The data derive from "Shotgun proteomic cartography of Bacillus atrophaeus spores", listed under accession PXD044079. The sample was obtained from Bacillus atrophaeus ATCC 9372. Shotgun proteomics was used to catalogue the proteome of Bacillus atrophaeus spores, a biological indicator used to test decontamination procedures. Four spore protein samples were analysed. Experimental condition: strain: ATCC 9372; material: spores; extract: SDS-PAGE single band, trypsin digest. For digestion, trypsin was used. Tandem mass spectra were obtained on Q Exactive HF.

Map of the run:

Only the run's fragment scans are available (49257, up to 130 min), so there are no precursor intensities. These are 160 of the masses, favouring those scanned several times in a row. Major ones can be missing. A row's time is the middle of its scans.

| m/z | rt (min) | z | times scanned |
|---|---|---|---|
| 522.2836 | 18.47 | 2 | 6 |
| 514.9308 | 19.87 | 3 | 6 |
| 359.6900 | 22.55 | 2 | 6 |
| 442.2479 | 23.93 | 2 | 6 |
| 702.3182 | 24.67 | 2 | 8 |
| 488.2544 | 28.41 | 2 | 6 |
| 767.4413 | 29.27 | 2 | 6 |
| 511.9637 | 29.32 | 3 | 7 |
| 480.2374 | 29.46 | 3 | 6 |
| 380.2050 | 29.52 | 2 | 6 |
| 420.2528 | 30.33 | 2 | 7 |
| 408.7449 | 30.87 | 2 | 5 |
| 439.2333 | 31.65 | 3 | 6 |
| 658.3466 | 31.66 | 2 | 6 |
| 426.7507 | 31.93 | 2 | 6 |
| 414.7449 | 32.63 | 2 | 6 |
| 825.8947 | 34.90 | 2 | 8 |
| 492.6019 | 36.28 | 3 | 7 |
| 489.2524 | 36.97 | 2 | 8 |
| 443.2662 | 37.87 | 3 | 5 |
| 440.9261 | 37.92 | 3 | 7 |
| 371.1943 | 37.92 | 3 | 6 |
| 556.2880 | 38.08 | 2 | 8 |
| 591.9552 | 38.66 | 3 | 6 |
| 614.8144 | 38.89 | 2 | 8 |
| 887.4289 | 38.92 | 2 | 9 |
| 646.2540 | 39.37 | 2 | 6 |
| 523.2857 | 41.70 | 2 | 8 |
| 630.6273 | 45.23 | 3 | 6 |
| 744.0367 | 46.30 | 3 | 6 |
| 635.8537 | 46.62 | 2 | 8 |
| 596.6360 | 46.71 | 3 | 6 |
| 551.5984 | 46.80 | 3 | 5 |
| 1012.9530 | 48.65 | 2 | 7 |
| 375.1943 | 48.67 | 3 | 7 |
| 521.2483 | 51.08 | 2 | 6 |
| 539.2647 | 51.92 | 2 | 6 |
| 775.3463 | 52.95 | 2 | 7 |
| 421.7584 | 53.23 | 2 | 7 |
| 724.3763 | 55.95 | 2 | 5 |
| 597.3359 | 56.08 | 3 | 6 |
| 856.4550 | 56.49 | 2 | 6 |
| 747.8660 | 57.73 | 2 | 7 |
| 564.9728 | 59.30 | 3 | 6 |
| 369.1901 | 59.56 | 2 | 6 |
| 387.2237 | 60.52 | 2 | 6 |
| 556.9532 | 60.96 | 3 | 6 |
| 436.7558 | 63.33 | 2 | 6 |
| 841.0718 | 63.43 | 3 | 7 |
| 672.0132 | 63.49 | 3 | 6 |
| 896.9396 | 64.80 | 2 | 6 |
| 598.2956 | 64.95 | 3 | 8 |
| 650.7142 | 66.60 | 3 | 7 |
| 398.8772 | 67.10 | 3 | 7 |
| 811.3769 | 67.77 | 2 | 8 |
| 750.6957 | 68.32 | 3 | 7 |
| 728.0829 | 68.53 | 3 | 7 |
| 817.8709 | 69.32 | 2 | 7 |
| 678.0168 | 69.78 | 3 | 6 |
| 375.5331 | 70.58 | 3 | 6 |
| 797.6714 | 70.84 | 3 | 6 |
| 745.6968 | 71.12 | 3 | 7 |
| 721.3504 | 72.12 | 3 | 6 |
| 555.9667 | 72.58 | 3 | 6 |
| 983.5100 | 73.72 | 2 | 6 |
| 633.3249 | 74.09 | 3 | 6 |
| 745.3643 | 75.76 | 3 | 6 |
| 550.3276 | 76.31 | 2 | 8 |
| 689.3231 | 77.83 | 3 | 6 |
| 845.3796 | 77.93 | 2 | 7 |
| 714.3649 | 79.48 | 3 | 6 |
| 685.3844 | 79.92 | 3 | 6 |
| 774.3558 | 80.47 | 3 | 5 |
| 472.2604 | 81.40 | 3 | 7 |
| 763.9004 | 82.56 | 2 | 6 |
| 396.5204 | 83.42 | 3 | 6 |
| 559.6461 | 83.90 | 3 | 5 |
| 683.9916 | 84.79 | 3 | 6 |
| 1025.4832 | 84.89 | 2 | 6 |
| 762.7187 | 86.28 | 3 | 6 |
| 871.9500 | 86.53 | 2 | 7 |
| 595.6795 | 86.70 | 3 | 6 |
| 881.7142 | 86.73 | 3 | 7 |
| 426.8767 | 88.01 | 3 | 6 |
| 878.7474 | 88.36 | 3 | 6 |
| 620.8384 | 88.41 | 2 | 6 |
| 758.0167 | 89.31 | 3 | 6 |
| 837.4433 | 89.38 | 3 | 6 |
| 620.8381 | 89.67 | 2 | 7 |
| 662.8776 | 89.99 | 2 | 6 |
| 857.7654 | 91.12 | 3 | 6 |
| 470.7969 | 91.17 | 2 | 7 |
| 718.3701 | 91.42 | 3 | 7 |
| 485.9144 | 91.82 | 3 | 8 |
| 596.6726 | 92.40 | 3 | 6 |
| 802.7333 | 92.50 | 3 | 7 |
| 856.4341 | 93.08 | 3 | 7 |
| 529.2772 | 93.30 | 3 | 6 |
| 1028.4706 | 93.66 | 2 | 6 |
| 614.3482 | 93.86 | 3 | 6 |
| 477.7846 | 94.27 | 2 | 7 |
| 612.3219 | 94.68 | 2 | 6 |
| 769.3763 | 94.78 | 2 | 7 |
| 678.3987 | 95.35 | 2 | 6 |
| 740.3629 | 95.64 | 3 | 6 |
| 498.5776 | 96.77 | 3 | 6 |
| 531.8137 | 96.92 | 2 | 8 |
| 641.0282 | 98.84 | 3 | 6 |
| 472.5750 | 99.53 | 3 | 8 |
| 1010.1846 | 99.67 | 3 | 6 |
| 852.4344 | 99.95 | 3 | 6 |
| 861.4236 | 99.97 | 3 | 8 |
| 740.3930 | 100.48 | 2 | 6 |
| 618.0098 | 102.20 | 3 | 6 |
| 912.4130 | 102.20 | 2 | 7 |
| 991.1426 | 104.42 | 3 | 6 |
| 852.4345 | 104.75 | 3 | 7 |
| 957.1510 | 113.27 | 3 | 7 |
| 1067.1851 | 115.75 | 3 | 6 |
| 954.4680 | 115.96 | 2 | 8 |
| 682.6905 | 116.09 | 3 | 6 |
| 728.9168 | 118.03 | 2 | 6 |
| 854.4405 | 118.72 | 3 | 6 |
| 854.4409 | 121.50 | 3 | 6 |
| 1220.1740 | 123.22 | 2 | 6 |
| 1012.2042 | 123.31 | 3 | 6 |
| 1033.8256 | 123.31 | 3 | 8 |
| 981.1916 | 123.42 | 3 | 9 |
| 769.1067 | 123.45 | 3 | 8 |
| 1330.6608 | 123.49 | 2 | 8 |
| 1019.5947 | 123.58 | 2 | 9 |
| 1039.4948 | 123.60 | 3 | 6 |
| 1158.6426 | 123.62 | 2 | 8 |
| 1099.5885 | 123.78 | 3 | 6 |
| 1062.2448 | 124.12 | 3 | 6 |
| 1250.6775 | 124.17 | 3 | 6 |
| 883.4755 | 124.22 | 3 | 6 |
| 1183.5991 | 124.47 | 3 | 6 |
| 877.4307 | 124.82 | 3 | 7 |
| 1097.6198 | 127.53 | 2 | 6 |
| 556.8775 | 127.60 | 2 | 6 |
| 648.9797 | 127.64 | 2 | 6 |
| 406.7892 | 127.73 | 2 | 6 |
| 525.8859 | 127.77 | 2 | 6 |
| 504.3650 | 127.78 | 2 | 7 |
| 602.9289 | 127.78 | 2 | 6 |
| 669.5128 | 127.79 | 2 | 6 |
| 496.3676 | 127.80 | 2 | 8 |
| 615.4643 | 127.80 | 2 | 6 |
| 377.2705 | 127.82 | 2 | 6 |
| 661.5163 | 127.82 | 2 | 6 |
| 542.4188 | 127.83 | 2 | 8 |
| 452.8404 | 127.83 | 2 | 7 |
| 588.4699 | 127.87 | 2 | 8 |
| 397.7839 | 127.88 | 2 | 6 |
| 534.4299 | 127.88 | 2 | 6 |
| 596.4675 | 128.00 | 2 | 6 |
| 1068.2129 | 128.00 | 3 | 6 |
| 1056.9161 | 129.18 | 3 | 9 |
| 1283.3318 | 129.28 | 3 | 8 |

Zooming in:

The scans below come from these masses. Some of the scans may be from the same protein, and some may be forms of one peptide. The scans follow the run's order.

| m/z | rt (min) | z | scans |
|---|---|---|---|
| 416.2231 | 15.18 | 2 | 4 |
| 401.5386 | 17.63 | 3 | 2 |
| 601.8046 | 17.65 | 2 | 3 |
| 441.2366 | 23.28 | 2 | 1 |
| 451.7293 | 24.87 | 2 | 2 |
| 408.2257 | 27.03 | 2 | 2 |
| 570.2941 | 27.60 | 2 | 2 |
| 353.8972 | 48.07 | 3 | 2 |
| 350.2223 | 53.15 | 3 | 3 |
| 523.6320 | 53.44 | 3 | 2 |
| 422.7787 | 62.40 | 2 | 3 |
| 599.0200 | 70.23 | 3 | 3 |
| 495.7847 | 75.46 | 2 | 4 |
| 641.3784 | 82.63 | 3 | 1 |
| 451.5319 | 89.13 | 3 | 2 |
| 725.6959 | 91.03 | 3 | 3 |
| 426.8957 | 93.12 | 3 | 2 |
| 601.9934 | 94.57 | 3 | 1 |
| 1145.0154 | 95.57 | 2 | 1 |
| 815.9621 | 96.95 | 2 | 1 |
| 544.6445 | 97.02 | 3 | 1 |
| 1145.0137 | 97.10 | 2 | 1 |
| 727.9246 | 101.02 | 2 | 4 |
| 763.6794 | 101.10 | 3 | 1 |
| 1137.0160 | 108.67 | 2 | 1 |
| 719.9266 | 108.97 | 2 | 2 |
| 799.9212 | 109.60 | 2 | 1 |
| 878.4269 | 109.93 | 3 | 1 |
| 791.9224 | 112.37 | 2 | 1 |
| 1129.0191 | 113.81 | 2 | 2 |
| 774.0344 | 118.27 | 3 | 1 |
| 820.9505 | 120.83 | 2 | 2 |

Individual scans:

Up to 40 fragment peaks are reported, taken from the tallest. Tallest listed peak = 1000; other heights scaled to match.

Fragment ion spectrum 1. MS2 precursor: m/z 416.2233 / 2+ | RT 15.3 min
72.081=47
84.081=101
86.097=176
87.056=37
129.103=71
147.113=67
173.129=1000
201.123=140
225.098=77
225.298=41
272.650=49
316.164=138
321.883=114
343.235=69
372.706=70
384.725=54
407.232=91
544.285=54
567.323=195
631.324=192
Fragment assignments:
mz,ion
173.129,a2
567.323,y5-CH4SO
631.324,y5
86.097,L/I immonium
201.123,b2
316.164,y5 2+
84.081,K-NH3 immonium
407.232,y3
225.098,int SH
129.103,y1-H2O
372.706,y6 2+
343.235,y3-CH4SO
147.113,y1
544.285,y4
272.650,y4 2+
Putative IDs:
1. SLSHM(+15.99)LK - secure
Protein: DNA-directed RNA polymerase subunit beta' (rpoC, A0ABM5M3F4)

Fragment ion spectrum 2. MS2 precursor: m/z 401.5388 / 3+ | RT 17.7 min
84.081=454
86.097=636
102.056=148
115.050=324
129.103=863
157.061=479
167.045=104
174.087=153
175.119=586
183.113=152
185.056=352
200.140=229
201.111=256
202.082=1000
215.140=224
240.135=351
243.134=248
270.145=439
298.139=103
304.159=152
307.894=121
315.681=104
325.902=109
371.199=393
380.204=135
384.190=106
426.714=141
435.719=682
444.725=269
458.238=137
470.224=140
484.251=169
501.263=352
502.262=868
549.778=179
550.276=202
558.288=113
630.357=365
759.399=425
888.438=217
Fragment assignments:
mz,ion
202.082,b2
502.262,y4
435.719,y7-H2O 2+
86.097,L/I immonium
175.119,y1
84.081,K-NH3 immonium
759.399,y6
371.199,y6-H2O 2+
630.357,y5
185.056,b2-NH3
501.263,y8 2+
444.725,y7 2+
201.111,y3 2+
243.134,int IE
215.140,int IE-CO
888.438,y7
550.276,y9-NH3 2+ isotope
549.778,y9-NH3 2+
484.251,y4-H2O
174.087,a2
304.159,y2
102.056,E immonium
380.204,y6 2+
558.288,y9 2+
384.190,y3-NH3
315.681,y5 2+
298.139,b3-NH3
Putative IDs:
1. SNIEEKTPER - secure
Protein: DNA-directed RNA polymerase subunit beta' (rpoC, A0ABM5M3F4)

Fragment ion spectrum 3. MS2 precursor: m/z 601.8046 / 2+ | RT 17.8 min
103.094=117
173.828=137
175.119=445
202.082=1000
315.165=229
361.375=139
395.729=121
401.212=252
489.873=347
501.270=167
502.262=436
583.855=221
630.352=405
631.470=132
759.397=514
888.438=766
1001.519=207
The same neutral mass as scan 2, in a different charge state and at about the same time. Shared peaks include scan 2's b2, y1, y4, y5, y6, y7 and y8 2+.
Fragment assignments:
mz,ion
202.082,b2
888.438,y7
759.397,y6
175.119,y1
502.262,y4
630.352,y5
401.212,y3
315.165,b3
1001.519,y8
501.270,y8 2+
Putative IDs:
1. SNIEEKTPER - secure
Protein: DNA-directed RNA polymerase subunit beta' (rpoC, A0ABM5M3F4)

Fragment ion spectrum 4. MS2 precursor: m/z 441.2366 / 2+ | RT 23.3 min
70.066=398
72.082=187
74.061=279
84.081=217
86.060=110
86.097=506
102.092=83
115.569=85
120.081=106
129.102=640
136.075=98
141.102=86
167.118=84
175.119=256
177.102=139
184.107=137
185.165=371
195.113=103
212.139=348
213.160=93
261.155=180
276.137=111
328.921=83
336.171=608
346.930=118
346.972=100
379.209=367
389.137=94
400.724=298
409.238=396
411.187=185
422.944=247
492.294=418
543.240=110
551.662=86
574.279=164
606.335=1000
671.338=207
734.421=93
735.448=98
Fragment assignments:
mz,ion
606.335,y5
86.097,L/I immonium
492.294,y4
409.238,precursor-CH4SO 2+
379.209,y3
212.139,b2-CH4SO
175.119,y1
84.081,K-NH3 immonium
276.137,b2
120.081,F immonium
734.421,y6
Putative IDs:
1. M(+15.99)KNLGFR - secure
Protein: DNA-directed RNA polymerase subunit beta' (rpoC, A0ABM5M3F4)

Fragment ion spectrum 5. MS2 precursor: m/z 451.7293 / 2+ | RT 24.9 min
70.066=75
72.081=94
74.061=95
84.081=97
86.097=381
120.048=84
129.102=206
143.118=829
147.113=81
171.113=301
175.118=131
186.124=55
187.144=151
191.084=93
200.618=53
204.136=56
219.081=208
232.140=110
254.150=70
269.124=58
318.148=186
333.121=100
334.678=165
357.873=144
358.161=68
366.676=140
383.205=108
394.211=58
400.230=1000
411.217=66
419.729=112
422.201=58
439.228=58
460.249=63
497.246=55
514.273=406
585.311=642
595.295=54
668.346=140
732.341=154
Fragment assignments:
mz,ion
400.230,y4
143.118,a2
585.311,y6
514.273,y5
86.097,L/I immonium
171.113,b2
219.081,int M(+15.99)A
318.148,b3
334.678,y7-CH4SO 2+
732.341,y7
366.676,y7 2+
668.346,y7-CH4SO
175.118,y1
419.729,precursor-CH4SO 2+
232.140,y2
383.205,y4-NH3
333.121,int M(+15.99)AN
191.084,int M(+15.99)A-CO
70.066,P immonium
254.150,b3-CH4SO
358.161,y7-NH3 2+
439.228,b5-CH4SO
497.246,y5-NH3
200.618,y4 2+
Putative IDs:
1. GLM(+15.99)ANPAGR - secure
Protein: DNA-directed RNA polymerase subunit beta' (rpoC, A0ABM5M3F4)

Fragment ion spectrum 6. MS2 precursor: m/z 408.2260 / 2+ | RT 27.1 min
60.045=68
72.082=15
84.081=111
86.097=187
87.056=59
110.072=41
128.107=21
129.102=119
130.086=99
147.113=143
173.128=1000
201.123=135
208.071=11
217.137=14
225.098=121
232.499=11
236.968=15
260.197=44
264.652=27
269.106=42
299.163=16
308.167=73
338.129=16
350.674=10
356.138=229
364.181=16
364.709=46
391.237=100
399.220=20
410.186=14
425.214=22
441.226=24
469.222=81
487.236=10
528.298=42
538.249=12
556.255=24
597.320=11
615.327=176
Relative to scan 1, this peptide measures about 15.99 Da lighter. Recurring here: scan 1's b2 and y1. Shifted by that mass, divided by the ion's charge: that scan's y3 to 391.237, y4 to 528.298, y4 2+ to 264.652, y5 to 615.327, y5 2+ to 308.167.
Fragment assignments:
mz,ion
173.128,a2
356.138,int SHM
86.097,L/I immonium
615.327,y5
147.113,y1
201.123,b2
225.098,int SH
129.102,y1-H2O
84.081,K-NH3 immonium
391.237,y3
130.086,y1-NH3
469.222,int LSHM
308.167,y5 2+
60.045,a1
364.709,y6 2+
260.197,y2
528.298,y4
269.106,int HM
110.072,H immonium
264.652,y4 2+
556.255,b5
425.214,b4
399.220,precursor-H2O 2+
338.129,int SHM-H2O
299.163,y5-H2O 2+
538.249,b5-H2O
597.320,y5-H2O
Putative IDs:
1. SLSHMLK - secure
Protein: DNA-directed RNA polymerase subunit beta' (rpoC, A0ABM5M3F4)

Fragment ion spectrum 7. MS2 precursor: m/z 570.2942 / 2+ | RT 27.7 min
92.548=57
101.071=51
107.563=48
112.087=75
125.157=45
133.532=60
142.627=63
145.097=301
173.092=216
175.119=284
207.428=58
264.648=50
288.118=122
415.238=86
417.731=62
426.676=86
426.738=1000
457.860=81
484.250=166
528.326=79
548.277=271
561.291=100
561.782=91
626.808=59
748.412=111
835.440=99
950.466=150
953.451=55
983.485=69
Fragment assignments:
mz,ion
426.738,y7 2+
145.097,a2
175.119,y1
173.092,b2
484.250,y8 2+
950.466,y8-NH3
288.118,b3
748.412,y6-NH3
561.291,precursor-H2O 2+
835.440,y7-NH3
561.782,precursor-NH3 2+
415.238,y3-NH3
528.326,y4-NH3
112.087,R-NH3 immonium
417.731,y7-H2O 2+
Putative IDs:
1. TADSGYLTRR - probable
Protein: DNA-directed RNA polymerase subunit beta' (rpoC, A0ABM5M3F4)

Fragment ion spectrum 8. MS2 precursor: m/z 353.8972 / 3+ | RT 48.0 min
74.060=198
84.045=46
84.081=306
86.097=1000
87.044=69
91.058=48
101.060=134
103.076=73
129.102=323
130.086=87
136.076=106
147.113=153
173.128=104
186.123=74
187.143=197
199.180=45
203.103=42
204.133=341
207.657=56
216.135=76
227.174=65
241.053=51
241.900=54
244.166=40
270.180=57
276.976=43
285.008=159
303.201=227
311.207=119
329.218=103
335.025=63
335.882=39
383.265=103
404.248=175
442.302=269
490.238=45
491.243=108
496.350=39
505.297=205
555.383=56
Fragment assignments:
mz,ion
86.097,L/I immonium
204.133,y2
129.102,y1-H2O
84.081,K-NH3 immonium
442.302,b4
303.201,y3
505.297,y5
74.060,y1 2+
404.248,y4
147.113,y1
311.207,b3-H2O
329.218,b3
130.086,y1-NH3
216.135,b2
186.123,y2-H2O
227.174,int LL
555.383,b5
199.180,int LL-CO
203.103,int TT
Putative IDs:
1. SKLLITTVGK - secure
Protein: DNA-directed RNA polymerase subunit beta' (rpoC, A0ABM5M3F4)

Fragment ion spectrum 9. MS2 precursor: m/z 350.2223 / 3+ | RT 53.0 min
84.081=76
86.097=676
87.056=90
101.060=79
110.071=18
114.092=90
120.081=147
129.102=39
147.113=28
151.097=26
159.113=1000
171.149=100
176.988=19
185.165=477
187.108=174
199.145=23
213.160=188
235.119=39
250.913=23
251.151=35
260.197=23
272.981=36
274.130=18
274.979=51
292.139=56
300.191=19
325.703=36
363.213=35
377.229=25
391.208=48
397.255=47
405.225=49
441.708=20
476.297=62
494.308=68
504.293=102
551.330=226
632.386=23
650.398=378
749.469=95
Fragment assignments:
mz,ion
159.113,a2
86.097,L/I immonium
185.165,int VI-CO
650.398,y6
551.330,y5
213.160,int VI
187.108,b2
171.149,int VV-CO
749.469,y7
84.081,K-NH3 immonium
494.308,y4
476.297,y4-H2O
292.139,int GPH
405.225,int GPHL
391.208,int VGPH
397.255,y3
129.102,y1-H2O
235.119,int PH
325.703,y6 2+
251.151,int HL
147.113,y1
199.145,int VV
260.197,y2
300.191,b3
110.071,H immonium
Putative IDs:
1. SVIVVGPHLK - secure
Protein: DNA-directed RNA polymerase subunit beta' (rpoC, A0ABM5M3F4)

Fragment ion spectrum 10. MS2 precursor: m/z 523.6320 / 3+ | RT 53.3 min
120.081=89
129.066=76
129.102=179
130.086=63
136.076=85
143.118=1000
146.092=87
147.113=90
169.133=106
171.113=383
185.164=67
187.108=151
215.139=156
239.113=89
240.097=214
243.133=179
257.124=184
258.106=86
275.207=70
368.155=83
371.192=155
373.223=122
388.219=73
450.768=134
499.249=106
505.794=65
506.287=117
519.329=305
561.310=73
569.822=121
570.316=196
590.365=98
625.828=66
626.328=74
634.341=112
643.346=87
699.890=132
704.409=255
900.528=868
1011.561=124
Fragment assignments:
mz,ion
143.118,a2
900.528,y8
171.113,b2
519.329,y4
704.409,y6
240.097,int EQ-H2O
570.316,y10-NH3 2+
257.124,int QQ
243.133,int IE
129.102,y1-H2O
215.139,int IE-CO
371.192,int IEQ
450.768,y8 2+
699.890,y12 2+
1011.561,y9-NH3
373.223,int PFK
506.287,y9-NH3 2+
634.341,y11-H2O 2+
499.249,int IEQQ
590.365,y5
147.113,y1
120.081,F immonium
643.346,y11 2+
258.106,int EQ
626.328,int PVNAPF
275.207,y2
130.086,y1-NH3
Putative IDs:
1. AVIEQQPVNAPFKK - secure
Protein: DNA-directed RNA polymerase subunit beta' (rpoC, A0ABM5M3F4)

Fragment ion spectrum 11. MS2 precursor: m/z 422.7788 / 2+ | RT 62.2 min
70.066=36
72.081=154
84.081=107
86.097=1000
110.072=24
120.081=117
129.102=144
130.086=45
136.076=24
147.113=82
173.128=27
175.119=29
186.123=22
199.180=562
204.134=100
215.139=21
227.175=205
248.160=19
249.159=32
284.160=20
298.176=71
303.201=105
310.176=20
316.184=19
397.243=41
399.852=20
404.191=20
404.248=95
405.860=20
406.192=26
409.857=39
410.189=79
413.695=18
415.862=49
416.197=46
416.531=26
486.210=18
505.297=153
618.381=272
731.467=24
Relative to scan 8, this peptide measures about 215.13 Da lighter. The peaks in common include scan 8's y1, y2, y3, y4 and y5. Shifted by that mass: that scan's b4 to 227.175 (b2 here).
Fragment assignments:
mz,ion
86.097,L/I immonium
199.180,a2
618.381,y6
227.175,b2
72.081,V immonium
505.297,y5
129.102,y1-H2O
84.081,K-NH3 immonium
303.201,y3
204.134,y2
404.248,y4
147.113,y1
298.176,int ITT-H2O
130.086,y1-NH3
731.467,y7
186.123,y2-H2O
215.139,int IT
316.184,int ITT
Putative IDs:
1. LLITTVGK - secure
Protein: DNA-directed RNA polymerase subunit beta' (rpoC, A0ABM5M3F4)

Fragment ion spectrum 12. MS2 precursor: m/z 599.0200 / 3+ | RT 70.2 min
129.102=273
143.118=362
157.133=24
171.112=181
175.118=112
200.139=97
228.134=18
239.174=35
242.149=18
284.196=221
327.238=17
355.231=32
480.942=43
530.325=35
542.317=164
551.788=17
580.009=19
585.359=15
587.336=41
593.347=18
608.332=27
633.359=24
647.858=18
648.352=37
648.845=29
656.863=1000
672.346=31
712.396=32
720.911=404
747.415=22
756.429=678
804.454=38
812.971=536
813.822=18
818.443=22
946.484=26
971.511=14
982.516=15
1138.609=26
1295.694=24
Fragment assignments:
mz,ion
656.863,y11 2+
756.429,y13 2+
812.971,y14 2+
720.911,y12 2+
143.118,a2
284.196,b3
171.112,b2
542.317,y14 3+
175.118,y1
200.139,int AK
804.454,y14-NH3 2+
648.352,y11-NH3 2+
530.325,y4
355.231,b4
712.396,y12-NH3 2+
608.332,y10 2+
946.484,y8
633.359,b12 2+
1295.694,y11-NH3
747.415,y13-H2O 2+
580.009,y15 3+
647.858,y11-H2O 2+
593.347,precursor-NH3 3+
551.788,y9 2+
327.238,a4
Putative IDs:
1. GILAKPLREGTEIIER - secure
Protein: DNA-directed RNA polymerase subunit beta' (rpoC, A0ABM5M3F4)

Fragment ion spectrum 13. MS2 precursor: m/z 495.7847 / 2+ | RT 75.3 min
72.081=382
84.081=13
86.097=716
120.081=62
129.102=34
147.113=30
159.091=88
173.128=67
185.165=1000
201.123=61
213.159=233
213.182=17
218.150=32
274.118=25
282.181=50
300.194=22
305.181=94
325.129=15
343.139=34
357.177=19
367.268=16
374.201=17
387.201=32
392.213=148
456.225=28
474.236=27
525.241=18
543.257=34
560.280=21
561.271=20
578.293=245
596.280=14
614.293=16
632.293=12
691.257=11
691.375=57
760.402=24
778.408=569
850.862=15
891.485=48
Fragment assignments:
mz,ion
185.165,a2
86.097,L/I immonium
778.408,y7
72.081,V immonium
578.293,y5
213.159,b2
392.213,y4
305.181,y3
159.091,W immonium
201.123,y2-NH3
691.375,y6
282.181,b3-H2O
891.485,y8
129.102,y1-H2O
218.150,y2
387.201,int SIW
147.113,y1
474.236,int SIWS
274.118,int WS
760.402,y7-H2O
300.194,b3
560.280,y5-H2O
561.271,y5-NH3
374.201,y4-H2O
84.081,K-NH3 immonium
Putative IDs:
1. VISIWSSAK - secure
Protein: DNA-directed RNA polymerase subunit beta' (rpoC, A0ABM5M3F4)

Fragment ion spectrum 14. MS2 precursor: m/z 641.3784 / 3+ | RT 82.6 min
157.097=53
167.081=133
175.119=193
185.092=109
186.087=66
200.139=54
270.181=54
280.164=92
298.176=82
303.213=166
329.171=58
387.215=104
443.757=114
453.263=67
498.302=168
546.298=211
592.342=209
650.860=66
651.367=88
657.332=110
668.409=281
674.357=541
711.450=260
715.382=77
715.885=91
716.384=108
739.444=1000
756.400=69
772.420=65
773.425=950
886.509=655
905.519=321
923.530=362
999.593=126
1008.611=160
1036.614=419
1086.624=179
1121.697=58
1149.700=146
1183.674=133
Fragment assignments:
mz,ion
739.444,b7
773.425,y6
886.509,y7
674.357,y5
1036.614,b10
923.530,b9
905.519,b9-H2O
668.409,b6
711.450,a7
546.298,y4
592.342,y10 2+
175.119,y1
1086.624,y9
498.302,b4
303.213,y2
1149.700,b11
1183.674,y10
167.081,int PS-H2O
999.593,y8
443.757,y7 2+
657.332,y5-NH3
185.092,int PS
387.215,y6 2+
280.164,int PSI-H2O
298.176,int PSI
756.400,y6-NH3
453.263,b9-H2O 2+
1121.697,a11
329.171,y5-NH3 2+
157.097,int PS-CO
Putative IDs:
1. RLLDLGAPSIIVQNEKR - secure
Protein: DNA-directed RNA polymerase subunit beta' (rpoC, A0ABM5M3F4)

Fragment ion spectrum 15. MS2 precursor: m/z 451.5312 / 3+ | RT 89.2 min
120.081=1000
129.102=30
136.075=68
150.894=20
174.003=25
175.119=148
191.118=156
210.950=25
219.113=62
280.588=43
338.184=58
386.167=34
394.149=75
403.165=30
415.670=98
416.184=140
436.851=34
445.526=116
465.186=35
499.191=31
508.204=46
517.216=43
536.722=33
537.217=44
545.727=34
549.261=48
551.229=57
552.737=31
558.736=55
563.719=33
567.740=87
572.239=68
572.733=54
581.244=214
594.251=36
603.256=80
Fragment assignments:
mz,ion
120.081,F immonium
191.118,a2
175.119,y1
445.526,precursor-H2O 3+
567.740,y9 2+
603.256,y10 2+
136.075,Y immonium
219.113,b2
338.184,y2
558.736,y9-H2O 2+
549.261,y4-NH3
508.204,y8-H2O 2+
517.216,y8 2+
594.251,y10-H2O 2+
465.186,y7-NH3 2+
Putative IDs:
1. FATSDLNDLYR, carrying a calcium ion in place of two protons (+37.947 Da) at an undetermined site - probable
Protein: DNA-directed RNA polymerase subunit beta' (rpoC, A0ABM5M3F4)

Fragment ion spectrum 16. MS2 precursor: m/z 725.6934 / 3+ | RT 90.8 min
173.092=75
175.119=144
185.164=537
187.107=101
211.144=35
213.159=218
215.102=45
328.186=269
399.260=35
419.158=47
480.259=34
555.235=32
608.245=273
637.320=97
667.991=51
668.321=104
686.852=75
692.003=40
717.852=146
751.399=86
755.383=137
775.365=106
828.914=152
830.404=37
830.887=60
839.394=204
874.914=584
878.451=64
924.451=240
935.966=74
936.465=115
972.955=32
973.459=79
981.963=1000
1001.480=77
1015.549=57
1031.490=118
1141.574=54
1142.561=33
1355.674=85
Fragment assignments:
mz,ion
981.963,y17 2+
874.914,y15 2+
185.164,a2
608.245,y5
328.186,b3
924.451,y16 2+
213.159,b2
839.394,y14 2+
717.852,y12 2+
175.119,y1
1031.490,y18 2+
775.365,y13 2+
668.321,y11 2+
187.107,int VD-CO
830.887,y14-NH3 2+
215.102,int VD
555.235,y9 2+
972.955,y17-H2O 2+
Putative IDs:
1. LVDVAQDVIIRETDC(+57.02)GTDR - secure
Protein: DNA-directed RNA polymerase subunit beta' (rpoC, A0ABM5M3F4)

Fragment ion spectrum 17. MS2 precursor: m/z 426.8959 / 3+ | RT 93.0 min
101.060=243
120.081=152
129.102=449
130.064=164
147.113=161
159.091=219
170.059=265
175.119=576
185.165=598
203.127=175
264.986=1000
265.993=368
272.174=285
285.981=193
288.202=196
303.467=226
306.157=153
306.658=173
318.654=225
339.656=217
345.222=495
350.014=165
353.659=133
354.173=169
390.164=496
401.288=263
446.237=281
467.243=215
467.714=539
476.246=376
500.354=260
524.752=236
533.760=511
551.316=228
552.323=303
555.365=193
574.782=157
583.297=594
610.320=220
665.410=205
Compared with scan 16, the neutral mass is about 896.39 Da lighter. The peaks in common include scan 16's y1. Moved by the same mass, divided by the ion's charge: scan 16's y16 2+ to 476.246 (y8 2+ here), y17 2+ to 533.760 (y9 2+ here), y18 2+ to 583.297 (y10 2+ here).
Fragment assignments:
mz,ion
185.165,a2
583.297,y10 2+
175.119,y1
533.760,y9 2+
476.246,y8 2+
401.288,y3
500.354,y4
524.752,y9-H2O 2+
318.654,y5-NH3 2+
467.243,y8-H2O 2+
288.202,y2
574.782,y10-NH3 2+
Putative IDs:
1. LVDVAQDVIIR with a calcium ion in place of two protons (+37.947 Da); the site is not settled - probable
Protein: DNA-directed RNA polymerase subunit beta' (rpoC, A0ABM5M3F4)

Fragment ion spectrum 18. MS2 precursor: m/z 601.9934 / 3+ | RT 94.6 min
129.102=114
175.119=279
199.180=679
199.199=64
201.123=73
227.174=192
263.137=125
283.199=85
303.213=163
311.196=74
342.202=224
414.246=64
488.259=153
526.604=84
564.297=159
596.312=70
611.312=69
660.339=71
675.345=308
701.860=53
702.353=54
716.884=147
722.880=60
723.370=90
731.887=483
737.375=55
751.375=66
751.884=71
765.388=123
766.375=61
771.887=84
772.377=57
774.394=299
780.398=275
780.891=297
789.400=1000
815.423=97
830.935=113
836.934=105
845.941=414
Fragment assignments:
mz,ion
789.400,y14 2+
199.180,a2
731.887,y13 2+
845.941,y15 2+
675.345,y12 2+
780.891,y14-NH3 2+
175.119,y1
780.398,y14-H2O 2+
342.202,b3
227.174,b2
303.213,y2
564.297,y15 3+
488.259,y13 3+
836.934,y15-H2O 2+
815.423,b15 2+
723.370,y13-NH3 2+
526.604,y14 3+
201.123,int SI
596.312,precursor-NH3 3+
611.312,y10 2+
722.880,y13-H2O 2+
Putative IDs:
1. LLDLGAPSIIVQNEKR plus a calcium ion in place of two protons (+37.947 Da), site not determined - uncertain
Protein: DNA-directed RNA polymerase subunit beta' (rpoC, A0ABM5M3F4), if the peptide is right

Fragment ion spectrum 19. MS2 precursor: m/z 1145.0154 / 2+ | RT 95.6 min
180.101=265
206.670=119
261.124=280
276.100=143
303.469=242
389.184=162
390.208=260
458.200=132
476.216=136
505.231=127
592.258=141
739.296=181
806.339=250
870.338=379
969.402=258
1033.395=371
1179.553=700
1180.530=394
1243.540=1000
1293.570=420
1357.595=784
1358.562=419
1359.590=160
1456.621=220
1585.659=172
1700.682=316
Fragment assignments:
mz,ion
1243.540,y11
1357.595,y12
870.338,y8
1033.395,y9
1700.682,y15
261.124,b2
390.208,y4
969.402,y9-CH4SO
806.339,y8-CH4SO
1456.621,y13
739.296,y7
1585.659,y14
389.184,b3
276.100,int M(+15.99)Q
592.258,y6
476.216,b4
458.200,b4-H2O
505.231,y5
Putative IDs:
1. LM(+15.99)QSLDEVNPIYMM(+15.99)SDSGAR - probable
Protein: DNA-directed RNA polymerase subunit beta' (rpoC, A0ABM5M3F4)

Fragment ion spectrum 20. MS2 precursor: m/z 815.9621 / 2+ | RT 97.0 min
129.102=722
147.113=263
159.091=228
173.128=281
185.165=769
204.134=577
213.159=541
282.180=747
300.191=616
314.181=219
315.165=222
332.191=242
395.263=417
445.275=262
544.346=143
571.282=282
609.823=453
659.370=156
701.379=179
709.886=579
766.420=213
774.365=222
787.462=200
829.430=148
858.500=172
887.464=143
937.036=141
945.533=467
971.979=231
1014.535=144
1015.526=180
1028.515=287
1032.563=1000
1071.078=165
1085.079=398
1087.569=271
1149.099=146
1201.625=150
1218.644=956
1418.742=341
Against scan 13, this peptide measures about 640.35 Da heavier. Shared peaks include scan 13's b2, b3 and y1. Moved by the same mass: that scan's y2 to 858.500 (y8 here), y3 to 945.533 (y9 here), y4 to 1032.563 (y10 here), y5 to 1218.644 (y11 here), y7 to 1418.742 (y13 here).
Fragment assignments:
mz,ion
1032.563,y10
1218.644,y11
185.165,a2
282.180,b3-H2O
129.102,y1-H2O
300.191,b3
709.886,y13 2+
204.134,y2
213.159,b2
945.533,y9
609.823,y11 2+
395.263,b4-H2O
1418.742,y13
1087.569,b10
147.113,y1
445.275,y4
332.191,y3
159.091,W immonium
315.165,y3-NH3
314.181,y3-H2O
766.420,y14 2+
787.462,y7
1015.526,y10-NH3
858.500,y8
659.370,y6
1201.625,y11-NH3
544.346,y5
Putative IDs:
1. VISIWSSAKDVIQGK - secure
Protein: DNA-directed RNA polymerase subunit beta' (rpoC, A0ABM5M3F4)

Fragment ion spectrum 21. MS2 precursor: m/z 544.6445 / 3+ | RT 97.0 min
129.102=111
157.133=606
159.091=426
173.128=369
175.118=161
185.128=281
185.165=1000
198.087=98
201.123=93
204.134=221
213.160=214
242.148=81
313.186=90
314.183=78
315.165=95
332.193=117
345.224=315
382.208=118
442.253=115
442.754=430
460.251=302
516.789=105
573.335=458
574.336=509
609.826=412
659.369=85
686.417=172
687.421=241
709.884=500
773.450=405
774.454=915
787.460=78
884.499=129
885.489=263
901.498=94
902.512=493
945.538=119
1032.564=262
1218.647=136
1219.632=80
Fragment assignments:
mz,ion
185.165,a2
709.884,y13 2+
159.091,W immonium
609.826,y11 2+
1032.564,y10
204.134,y2
213.160,b2
1218.647,y11
945.538,y9
332.193,y3
129.102,y1-H2O
516.789,y10 2+
315.165,y3-NH3
659.369,y6
787.460,y7
314.183,y3-H2O
Putative IDs:
1. VISIWSSAKDVIQGK with an M+1 precursor - secure
Protein: DNA-directed RNA polymerase subunit beta' (rpoC, A0ABM5M3F4)

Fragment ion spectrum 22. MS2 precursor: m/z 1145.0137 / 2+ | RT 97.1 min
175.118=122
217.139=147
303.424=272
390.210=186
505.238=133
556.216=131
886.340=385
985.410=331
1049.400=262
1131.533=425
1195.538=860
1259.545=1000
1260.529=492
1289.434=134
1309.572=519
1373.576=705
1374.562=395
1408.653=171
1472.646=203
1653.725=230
Fragment assignments:
mz,ion
1259.545,y11
1195.538,y11-CH4SO
1373.576,y12
886.340,y8
985.410,y9-CH4SO
1049.400,y9
1472.646,y13
390.210,y4
1408.653,y13-CH4SO
217.139,a2
505.238,y5
175.118,y1
Putative IDs:
1. LMQSLDEVNPIYM(+15.99)M(+15.99)SDSGAR - probable
Protein: DNA-directed RNA polymerase subunit beta' (rpoC, A0ABM5M3F4)

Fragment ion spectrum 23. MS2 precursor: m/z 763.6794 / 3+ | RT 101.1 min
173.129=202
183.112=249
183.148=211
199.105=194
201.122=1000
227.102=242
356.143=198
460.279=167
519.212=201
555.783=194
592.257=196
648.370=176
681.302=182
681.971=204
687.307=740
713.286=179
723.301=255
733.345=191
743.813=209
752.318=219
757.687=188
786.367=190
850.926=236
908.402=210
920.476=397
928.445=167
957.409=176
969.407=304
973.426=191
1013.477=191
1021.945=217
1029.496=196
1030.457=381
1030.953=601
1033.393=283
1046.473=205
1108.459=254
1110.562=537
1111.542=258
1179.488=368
Fragment assignments:
mz,ion
687.307,b6-NH3
969.407,y9-CH4SO
1033.393,y9
723.301,y7
1046.473,b9
592.257,y6
757.687,precursor-H2O 3+
Putative IDs:
1. LM(+15.99)QSLDEVNPIYM(+15.99)MSDSGAR - uncertain
Protein: DNA-directed RNA polymerase subunit beta' (rpoC, A0ABM5M3F4), if the peptide is right
Likely also present: ANSGHPGMPMGAAPMAYTLWTK (3+), giving y5 648.370, b8 752.318, b12 1108.459, y9 1110.562

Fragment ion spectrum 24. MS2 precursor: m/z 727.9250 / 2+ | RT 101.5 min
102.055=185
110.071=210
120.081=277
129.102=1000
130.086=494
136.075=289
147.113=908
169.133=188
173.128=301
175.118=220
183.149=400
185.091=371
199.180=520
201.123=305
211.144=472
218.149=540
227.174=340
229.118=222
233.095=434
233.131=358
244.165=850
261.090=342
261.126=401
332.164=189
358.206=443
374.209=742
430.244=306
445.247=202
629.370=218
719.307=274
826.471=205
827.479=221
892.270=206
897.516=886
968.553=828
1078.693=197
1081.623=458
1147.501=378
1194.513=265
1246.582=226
Fragment assignments:
mz,ion
129.102,y1-H2O
147.113,y1
897.516,y8
244.165,y2
968.553,y9
374.209,b3
199.180,a2
130.086,y1-NH3
1081.623,y10
358.206,y3
261.126,int LM(+15.99)
233.131,int LM(+15.99)-CO
227.174,b2
629.370,b6
826.471,y7
445.247,int LM(+15.99)LA
332.164,int M(+15.99)LA
Putative IDs:
1. ILM(+15.99)LAAQNILNPK - secure
Protein: DNA-directed RNA polymerase subunit beta' (rpoC, A0ABM5M3F4)

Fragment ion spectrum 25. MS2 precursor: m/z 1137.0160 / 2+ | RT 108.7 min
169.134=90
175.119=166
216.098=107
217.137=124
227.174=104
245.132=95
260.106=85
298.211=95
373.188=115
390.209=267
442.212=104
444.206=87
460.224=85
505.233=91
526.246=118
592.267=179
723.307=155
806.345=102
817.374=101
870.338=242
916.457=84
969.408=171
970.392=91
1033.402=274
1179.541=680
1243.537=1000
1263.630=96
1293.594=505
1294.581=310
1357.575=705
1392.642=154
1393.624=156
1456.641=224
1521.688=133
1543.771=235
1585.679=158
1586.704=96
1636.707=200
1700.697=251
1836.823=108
Compared with scan 22, this peptide measures about 16.00 Da lighter. Recurring here: scan 22's y1, y4 and y5. Shifted by that mass: scan 22's y8 to 870.338, y9 to 1033.402, y11 to 1243.537, y12 to 1357.575, y13 to 1456.641.
Fragment assignments:
mz,ion
1243.537,y11
1357.575,y12
1179.541,y11-CH4SO
1033.402,y9
390.209,y4
1700.697,y15
870.338,y8
1456.641,y13
592.267,y6
969.408,y9-CH4SO
175.119,y1
1585.679,y14
723.307,y7
1392.642,y13-CH4SO
1521.688,y14-CH4SO
217.137,a2
373.188,b3
1836.823,y17-CH4SO
216.098,int QS
442.212,b4-H2O
806.345,y8-CH4SO
817.374,b7
245.132,b2
505.233,y5
444.206,int QSLD
260.106,int MQ
460.224,b4
916.457,b8
Putative IDs:
1. LMQSLDEVNPIYM(+15.99)MSDSGAR - probable
Protein: DNA-directed RNA polymerase subunit beta' (rpoC, A0ABM5M3F4)

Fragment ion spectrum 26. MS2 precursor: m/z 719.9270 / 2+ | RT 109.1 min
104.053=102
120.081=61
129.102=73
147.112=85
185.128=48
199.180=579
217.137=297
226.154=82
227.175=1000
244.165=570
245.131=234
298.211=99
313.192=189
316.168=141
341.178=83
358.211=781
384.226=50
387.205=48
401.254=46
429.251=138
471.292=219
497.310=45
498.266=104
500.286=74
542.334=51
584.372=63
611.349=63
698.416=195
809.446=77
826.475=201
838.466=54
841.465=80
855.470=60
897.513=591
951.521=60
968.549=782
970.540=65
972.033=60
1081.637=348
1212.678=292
Against scan 24, the neutral mass is about 16.00 Da lighter. Shared peaks include that scan's b2, y1, y2, y7 and y8. Shifted by that mass: that scan's b3 to 358.211.
Fragment assignments:
mz,ion
227.175,b2
968.549,b9
358.211,b3
897.513,y8
199.180,a2
244.165,y2
1081.637,b10
217.137,int LM-CO
1212.678,y11
245.131,int LM
471.292,b4
826.475,y7
698.416,y6
316.168,int MLA
429.251,int LMLA
104.053,M immonium
147.112,y1
341.178,y3-NH3
226.154,y2-H2O
809.446,y7-NH3
129.102,y1-H2O
584.372,y5
855.470,b8
951.521,b9-NH3
542.334,b5
387.205,int MLAA
185.128,int LA
Putative IDs:
1. ILMLAAQNILNPK - secure
Protein: DNA-directed RNA polymerase subunit beta' (rpoC, A0ABM5M3F4)

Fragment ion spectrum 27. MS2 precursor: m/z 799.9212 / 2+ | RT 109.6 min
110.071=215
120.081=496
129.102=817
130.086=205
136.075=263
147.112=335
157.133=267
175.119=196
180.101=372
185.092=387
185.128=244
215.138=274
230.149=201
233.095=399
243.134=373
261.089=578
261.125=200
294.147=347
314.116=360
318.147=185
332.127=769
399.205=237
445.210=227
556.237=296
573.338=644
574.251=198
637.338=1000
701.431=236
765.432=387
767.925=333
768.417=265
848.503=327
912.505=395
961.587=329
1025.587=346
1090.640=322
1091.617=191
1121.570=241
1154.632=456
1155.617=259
Fragment assignments:
mz,ion
637.338,y5
129.102,y1-H2O
332.127,b3
573.338,y5-CH4SO
261.089,b2
120.081,F immonium
1154.632,y9
233.095,a2
912.505,y7
765.432,y6
243.134,int LE
314.116,b3-H2O
294.147,y2
1025.587,y8
147.112,y1
961.587,y8-CH4SO
848.503,y7-CH4SO
556.237,b5-H2O
215.138,int LE-CO
157.133,int AL-CO
185.128,int AL
701.431,y6-CH4SO
445.210,b4
130.086,y1-NH3
230.149,y2-CH4SO
574.251,b5
Putative IDs:
1. EMALELFKPFVM(+15.99)K - secure
Protein: DNA-directed RNA polymerase subunit beta' (rpoC, A0ABM5M3F4)

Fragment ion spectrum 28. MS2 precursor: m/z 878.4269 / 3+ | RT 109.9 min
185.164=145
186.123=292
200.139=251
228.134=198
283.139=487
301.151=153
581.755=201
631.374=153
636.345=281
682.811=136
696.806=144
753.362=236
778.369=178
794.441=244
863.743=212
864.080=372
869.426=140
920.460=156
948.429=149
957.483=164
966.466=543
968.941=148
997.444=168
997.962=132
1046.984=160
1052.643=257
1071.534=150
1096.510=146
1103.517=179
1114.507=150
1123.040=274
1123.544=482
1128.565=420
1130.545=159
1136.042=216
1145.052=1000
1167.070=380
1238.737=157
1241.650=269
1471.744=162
Fragment assignments:
mz,ion
283.139,b3-H2O
1128.565,y9
1167.070,y20 2+
1241.650,y10
794.441,b8
753.362,b14 2+
581.755,b11 2+
1471.744,y12
301.151,b3
631.374,y5
1071.534,y8
968.941,y16 2+
696.806,b13 2+
Putative IDs:
1. DGKPVVTPSQDMVLGNYYLTLER with a potassium ion in place of a proton (+37.956 Da) (unlocalised) - uncertain
Protein: DNA-directed RNA polymerase subunit beta' (rpoC, A0ABM5M3F4), if the peptide is right

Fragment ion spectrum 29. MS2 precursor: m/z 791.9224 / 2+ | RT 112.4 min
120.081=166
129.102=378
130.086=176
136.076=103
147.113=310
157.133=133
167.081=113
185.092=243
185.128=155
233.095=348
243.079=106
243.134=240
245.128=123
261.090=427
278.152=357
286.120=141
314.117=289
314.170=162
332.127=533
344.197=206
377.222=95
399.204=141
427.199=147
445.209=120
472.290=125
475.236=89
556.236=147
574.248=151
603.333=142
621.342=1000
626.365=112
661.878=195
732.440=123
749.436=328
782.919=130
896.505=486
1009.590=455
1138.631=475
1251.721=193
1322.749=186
Compared with scan 27, the neutral mass is about 16.00 Da lighter. Recurring here: that scan's b2, b3, b4, b5 and y1. Moved by the same mass: that scan's y2 to 278.152, y5 to 621.342, y6 to 749.436, y7 to 896.505, y8 to 1009.590.
Fragment assignments:
mz,ion
621.342,y5
332.127,b3
896.505,y7
1138.631,y9
1009.590,y8
261.090,b2
129.102,y1-H2O
278.152,y2
233.095,a2
749.436,y6
147.113,y1
314.117,b3-H2O
243.134,int LE
344.197,int PFV
661.878,y11 2+
1251.721,y10
1322.749,y11
130.086,y1-NH3
120.081,F immonium
314.170,int ALE
185.128,int AL
574.248,b5
427.199,b4-H2O
157.133,int AL-CO
782.919,precursor-H2O 2+
472.290,int KPFV
245.128,int PF
445.209,b4
626.365,y10 2+
243.079,b2-H2O
377.222,y3
475.236,int PFVM
Putative IDs:
1. EMALELFKPFVMK - secure
Protein: DNA-directed RNA polymerase subunit beta' (rpoC, A0ABM5M3F4)

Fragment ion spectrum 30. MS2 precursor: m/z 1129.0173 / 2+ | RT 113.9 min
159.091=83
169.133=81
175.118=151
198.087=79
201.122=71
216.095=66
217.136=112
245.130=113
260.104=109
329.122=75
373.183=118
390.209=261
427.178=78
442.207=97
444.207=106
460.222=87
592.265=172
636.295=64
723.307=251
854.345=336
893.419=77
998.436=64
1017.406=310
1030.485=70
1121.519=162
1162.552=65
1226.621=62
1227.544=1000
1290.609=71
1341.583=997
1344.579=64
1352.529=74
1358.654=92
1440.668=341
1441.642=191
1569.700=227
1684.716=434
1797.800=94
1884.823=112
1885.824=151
Against scan 25, the neutral mass is about 16.00 Da lighter. Recurring here: scan 25's b2, b3, b4, y1, y4, y6 and y7. Shifted by that mass: that scan's y8 to 854.345, y9 to 1017.406, y11 to 1227.544, y12 to 1341.583, y13 to 1440.668.
Fragment assignments:
mz,ion
1227.544,y11
1341.583,y12
1684.716,y15
1440.668,y13
854.345,y8
1017.406,y9
390.209,y4
723.307,y7
1569.700,y14
592.265,y6
175.118,y1
1885.824,y17 isotope
373.183,b3
245.130,b2
1884.823,y17
217.136,a2
260.104,int MQ
444.207,int QSLD
442.207,b4-H2O
1797.800,y16
460.222,b4
198.087,int QS-H2O
201.122,int SL
1030.485,b9
216.095,int QS
998.436,y18-NH3 2+
Putative IDs:
1. LMQSLDEVNPIYMMSDSGAR - secure
Protein: DNA-directed RNA polymerase subunit beta' (rpoC, A0ABM5M3F4)

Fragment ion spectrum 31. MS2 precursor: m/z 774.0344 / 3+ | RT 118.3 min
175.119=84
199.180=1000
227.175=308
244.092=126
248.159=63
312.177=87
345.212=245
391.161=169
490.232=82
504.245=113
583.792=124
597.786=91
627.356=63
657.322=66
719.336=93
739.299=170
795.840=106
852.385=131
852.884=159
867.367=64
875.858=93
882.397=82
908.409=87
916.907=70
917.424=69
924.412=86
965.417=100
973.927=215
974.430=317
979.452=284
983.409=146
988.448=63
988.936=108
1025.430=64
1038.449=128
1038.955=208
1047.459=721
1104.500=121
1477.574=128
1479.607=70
Fragment assignments:
mz,ion
199.180,a2
1047.459,y17 2+
974.430,y16 2+ isotope
227.175,b2
979.452,y8
345.212,y3
973.927,y16 2+
1038.955,y17-NH3 2+
739.299,y12 2+
391.161,int FNE
852.884,y14 2+ isotope
852.385,y14 2+
1038.449,y17-H2O 2+
244.092,int NE
504.245,int IFNE
795.840,y13 2+
965.417,y16-NH3 2+
719.336,y6
490.232,y8 2+
882.397,y7
916.907,y15 2+
248.159,y2
Putative IDs:
1. LIFNEILPESFPYMNEPTK, carrying a calcium ion in place of two protons (+37.947 Da) at an undetermined site - probable
Protein: DNA-directed RNA polymerase subunit beta' (rpoC, A0ABM5M3F4)

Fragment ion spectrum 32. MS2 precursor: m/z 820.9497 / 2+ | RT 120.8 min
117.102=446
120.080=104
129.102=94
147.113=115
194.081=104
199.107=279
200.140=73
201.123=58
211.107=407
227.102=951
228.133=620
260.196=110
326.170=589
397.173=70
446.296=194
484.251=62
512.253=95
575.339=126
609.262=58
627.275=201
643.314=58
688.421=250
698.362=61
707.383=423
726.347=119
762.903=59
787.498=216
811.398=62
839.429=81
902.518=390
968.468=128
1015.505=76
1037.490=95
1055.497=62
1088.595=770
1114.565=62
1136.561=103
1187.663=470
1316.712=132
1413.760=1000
Fragment assignments:
mz,ion
1413.760,y12
227.102,int PE
1088.595,y9
228.133,b2
326.170,int PEV
1187.663,y10
707.383,y12 2+
211.107,b2-NH3
902.518,y8
199.107,int PE-CO
688.421,y6
787.498,y7
627.275,int PEVWD
446.296,y4
1316.712,y11
575.339,y5
726.347,int PEVWDV
147.113,y1
260.196,y2
129.102,y1-H2O
200.140,a2
762.903,y13-NH3 2+
Putative IDs:
1. VQPEVWDVLESVIK - secure
Protein: DNA-directed RNA polymerase subunit beta' (rpoC, A0ABM5M3F4)

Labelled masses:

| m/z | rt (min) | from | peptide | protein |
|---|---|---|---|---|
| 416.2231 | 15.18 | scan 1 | SLSHM(+15.99)LK | rpoC |
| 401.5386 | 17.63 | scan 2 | SNIEEKTPER | rpoC |
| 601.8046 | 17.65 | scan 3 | SNIEEKTPER | rpoC |
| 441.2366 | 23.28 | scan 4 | M(+15.99)KNLGFR | rpoC |
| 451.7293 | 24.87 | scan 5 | GLM(+15.99)ANPAGR | rpoC |
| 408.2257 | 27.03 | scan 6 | SLSHMLK | rpoC |
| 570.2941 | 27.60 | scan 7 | TADSGYLTRR | rpoC |
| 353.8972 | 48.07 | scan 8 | SKLLITTVGK | rpoC |
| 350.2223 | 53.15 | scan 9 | SVIVVGPHLK | rpoC |
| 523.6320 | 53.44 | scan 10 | AVIEQQPVNAPFKK | rpoC |
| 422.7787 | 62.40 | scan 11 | LLITTVGK | rpoC |
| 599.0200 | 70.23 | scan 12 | GILAKPLREGTEIIER | rpoC |
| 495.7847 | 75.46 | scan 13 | VISIWSSAK | rpoC |
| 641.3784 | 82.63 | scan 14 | RLLDLGAPSIIVQNEKR | rpoC |
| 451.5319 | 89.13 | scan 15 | FATSDLNDLYR plus a calcium ion in place of two protons (+37.947 Da), site not determined | rpoC |
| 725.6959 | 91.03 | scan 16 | LVDVAQDVIIRETDC(+57.02)GTDR | rpoC |
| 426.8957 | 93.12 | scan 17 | LVDVAQDVIIR with a calcium ion in place of two protons (+37.947 Da); the site is not settled | rpoC |
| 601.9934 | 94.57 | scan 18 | LLDLGAPSIIVQNEKR plus a calcium ion in place of two protons (+37.947 Da), site not determined (only a guess) | rpoC, if the peptide is right |
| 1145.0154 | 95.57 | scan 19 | LM(+15.99)QSLDEVNPIYMM(+15.99)SDSGAR | rpoC |
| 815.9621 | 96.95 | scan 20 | VISIWSSAKDVIQGK | rpoC |
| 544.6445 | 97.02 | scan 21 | VISIWSSAKDVIQGK with an M+1 precursor | rpoC |
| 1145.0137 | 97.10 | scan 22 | LMQSLDEVNPIYM(+15.99)M(+15.99)SDSGAR | rpoC |
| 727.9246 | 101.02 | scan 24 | ILM(+15.99)LAAQNILNPK | rpoC |
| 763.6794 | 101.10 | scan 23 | LM(+15.99)QSLDEVNPIYM(+15.99)MSDSGAR (uncertain) | rpoC, if the peptide is right |
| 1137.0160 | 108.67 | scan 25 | LMQSLDEVNPIYM(+15.99)MSDSGAR | rpoC |
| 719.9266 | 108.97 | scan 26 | ILMLAAQNILNPK | rpoC |
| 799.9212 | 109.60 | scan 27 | EMALELFKPFVM(+15.99)K | rpoC |
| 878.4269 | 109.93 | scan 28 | DGKPVVTPSQDMVLGNYYLTLER plus a potassium ion in place of a proton (+37.956 Da), site not determined (only a guess) | rpoC, if the peptide is right |
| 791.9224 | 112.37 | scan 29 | EMALELFKPFVMK | rpoC |
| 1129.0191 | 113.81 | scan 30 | LMQSLDEVNPIYMMSDSGAR | rpoC |
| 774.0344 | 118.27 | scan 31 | LIFNEILPESFPYMNEPTK and a calcium ion in place of two protons (+37.947 Da), position not fixed by the fragments | rpoC |
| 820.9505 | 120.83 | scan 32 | VQPEVWDVLESVIK | rpoC |

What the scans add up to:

- Scans 1, 2, 3, 4, 5, 6, 7, 8, 9, 10, 11, 12, 13, 14, 15, 16, 17, 19, 20, 21, 22, 24, 25, 26, 27, 29, 30, 31 and 32: 21 peptides of DNA-directed RNA polymerase subunit beta' (rpoC, A0ABM5M3F4). These scans cover residues 249-259, 270-286, 315-321, 342-351, 360-372, 393-406, 471-483, 555-593, 604-617, 643-649, 701-735, 749-757 and 794-838 of its 1199 residues. Scans 18, 23 and 28 may belong here too.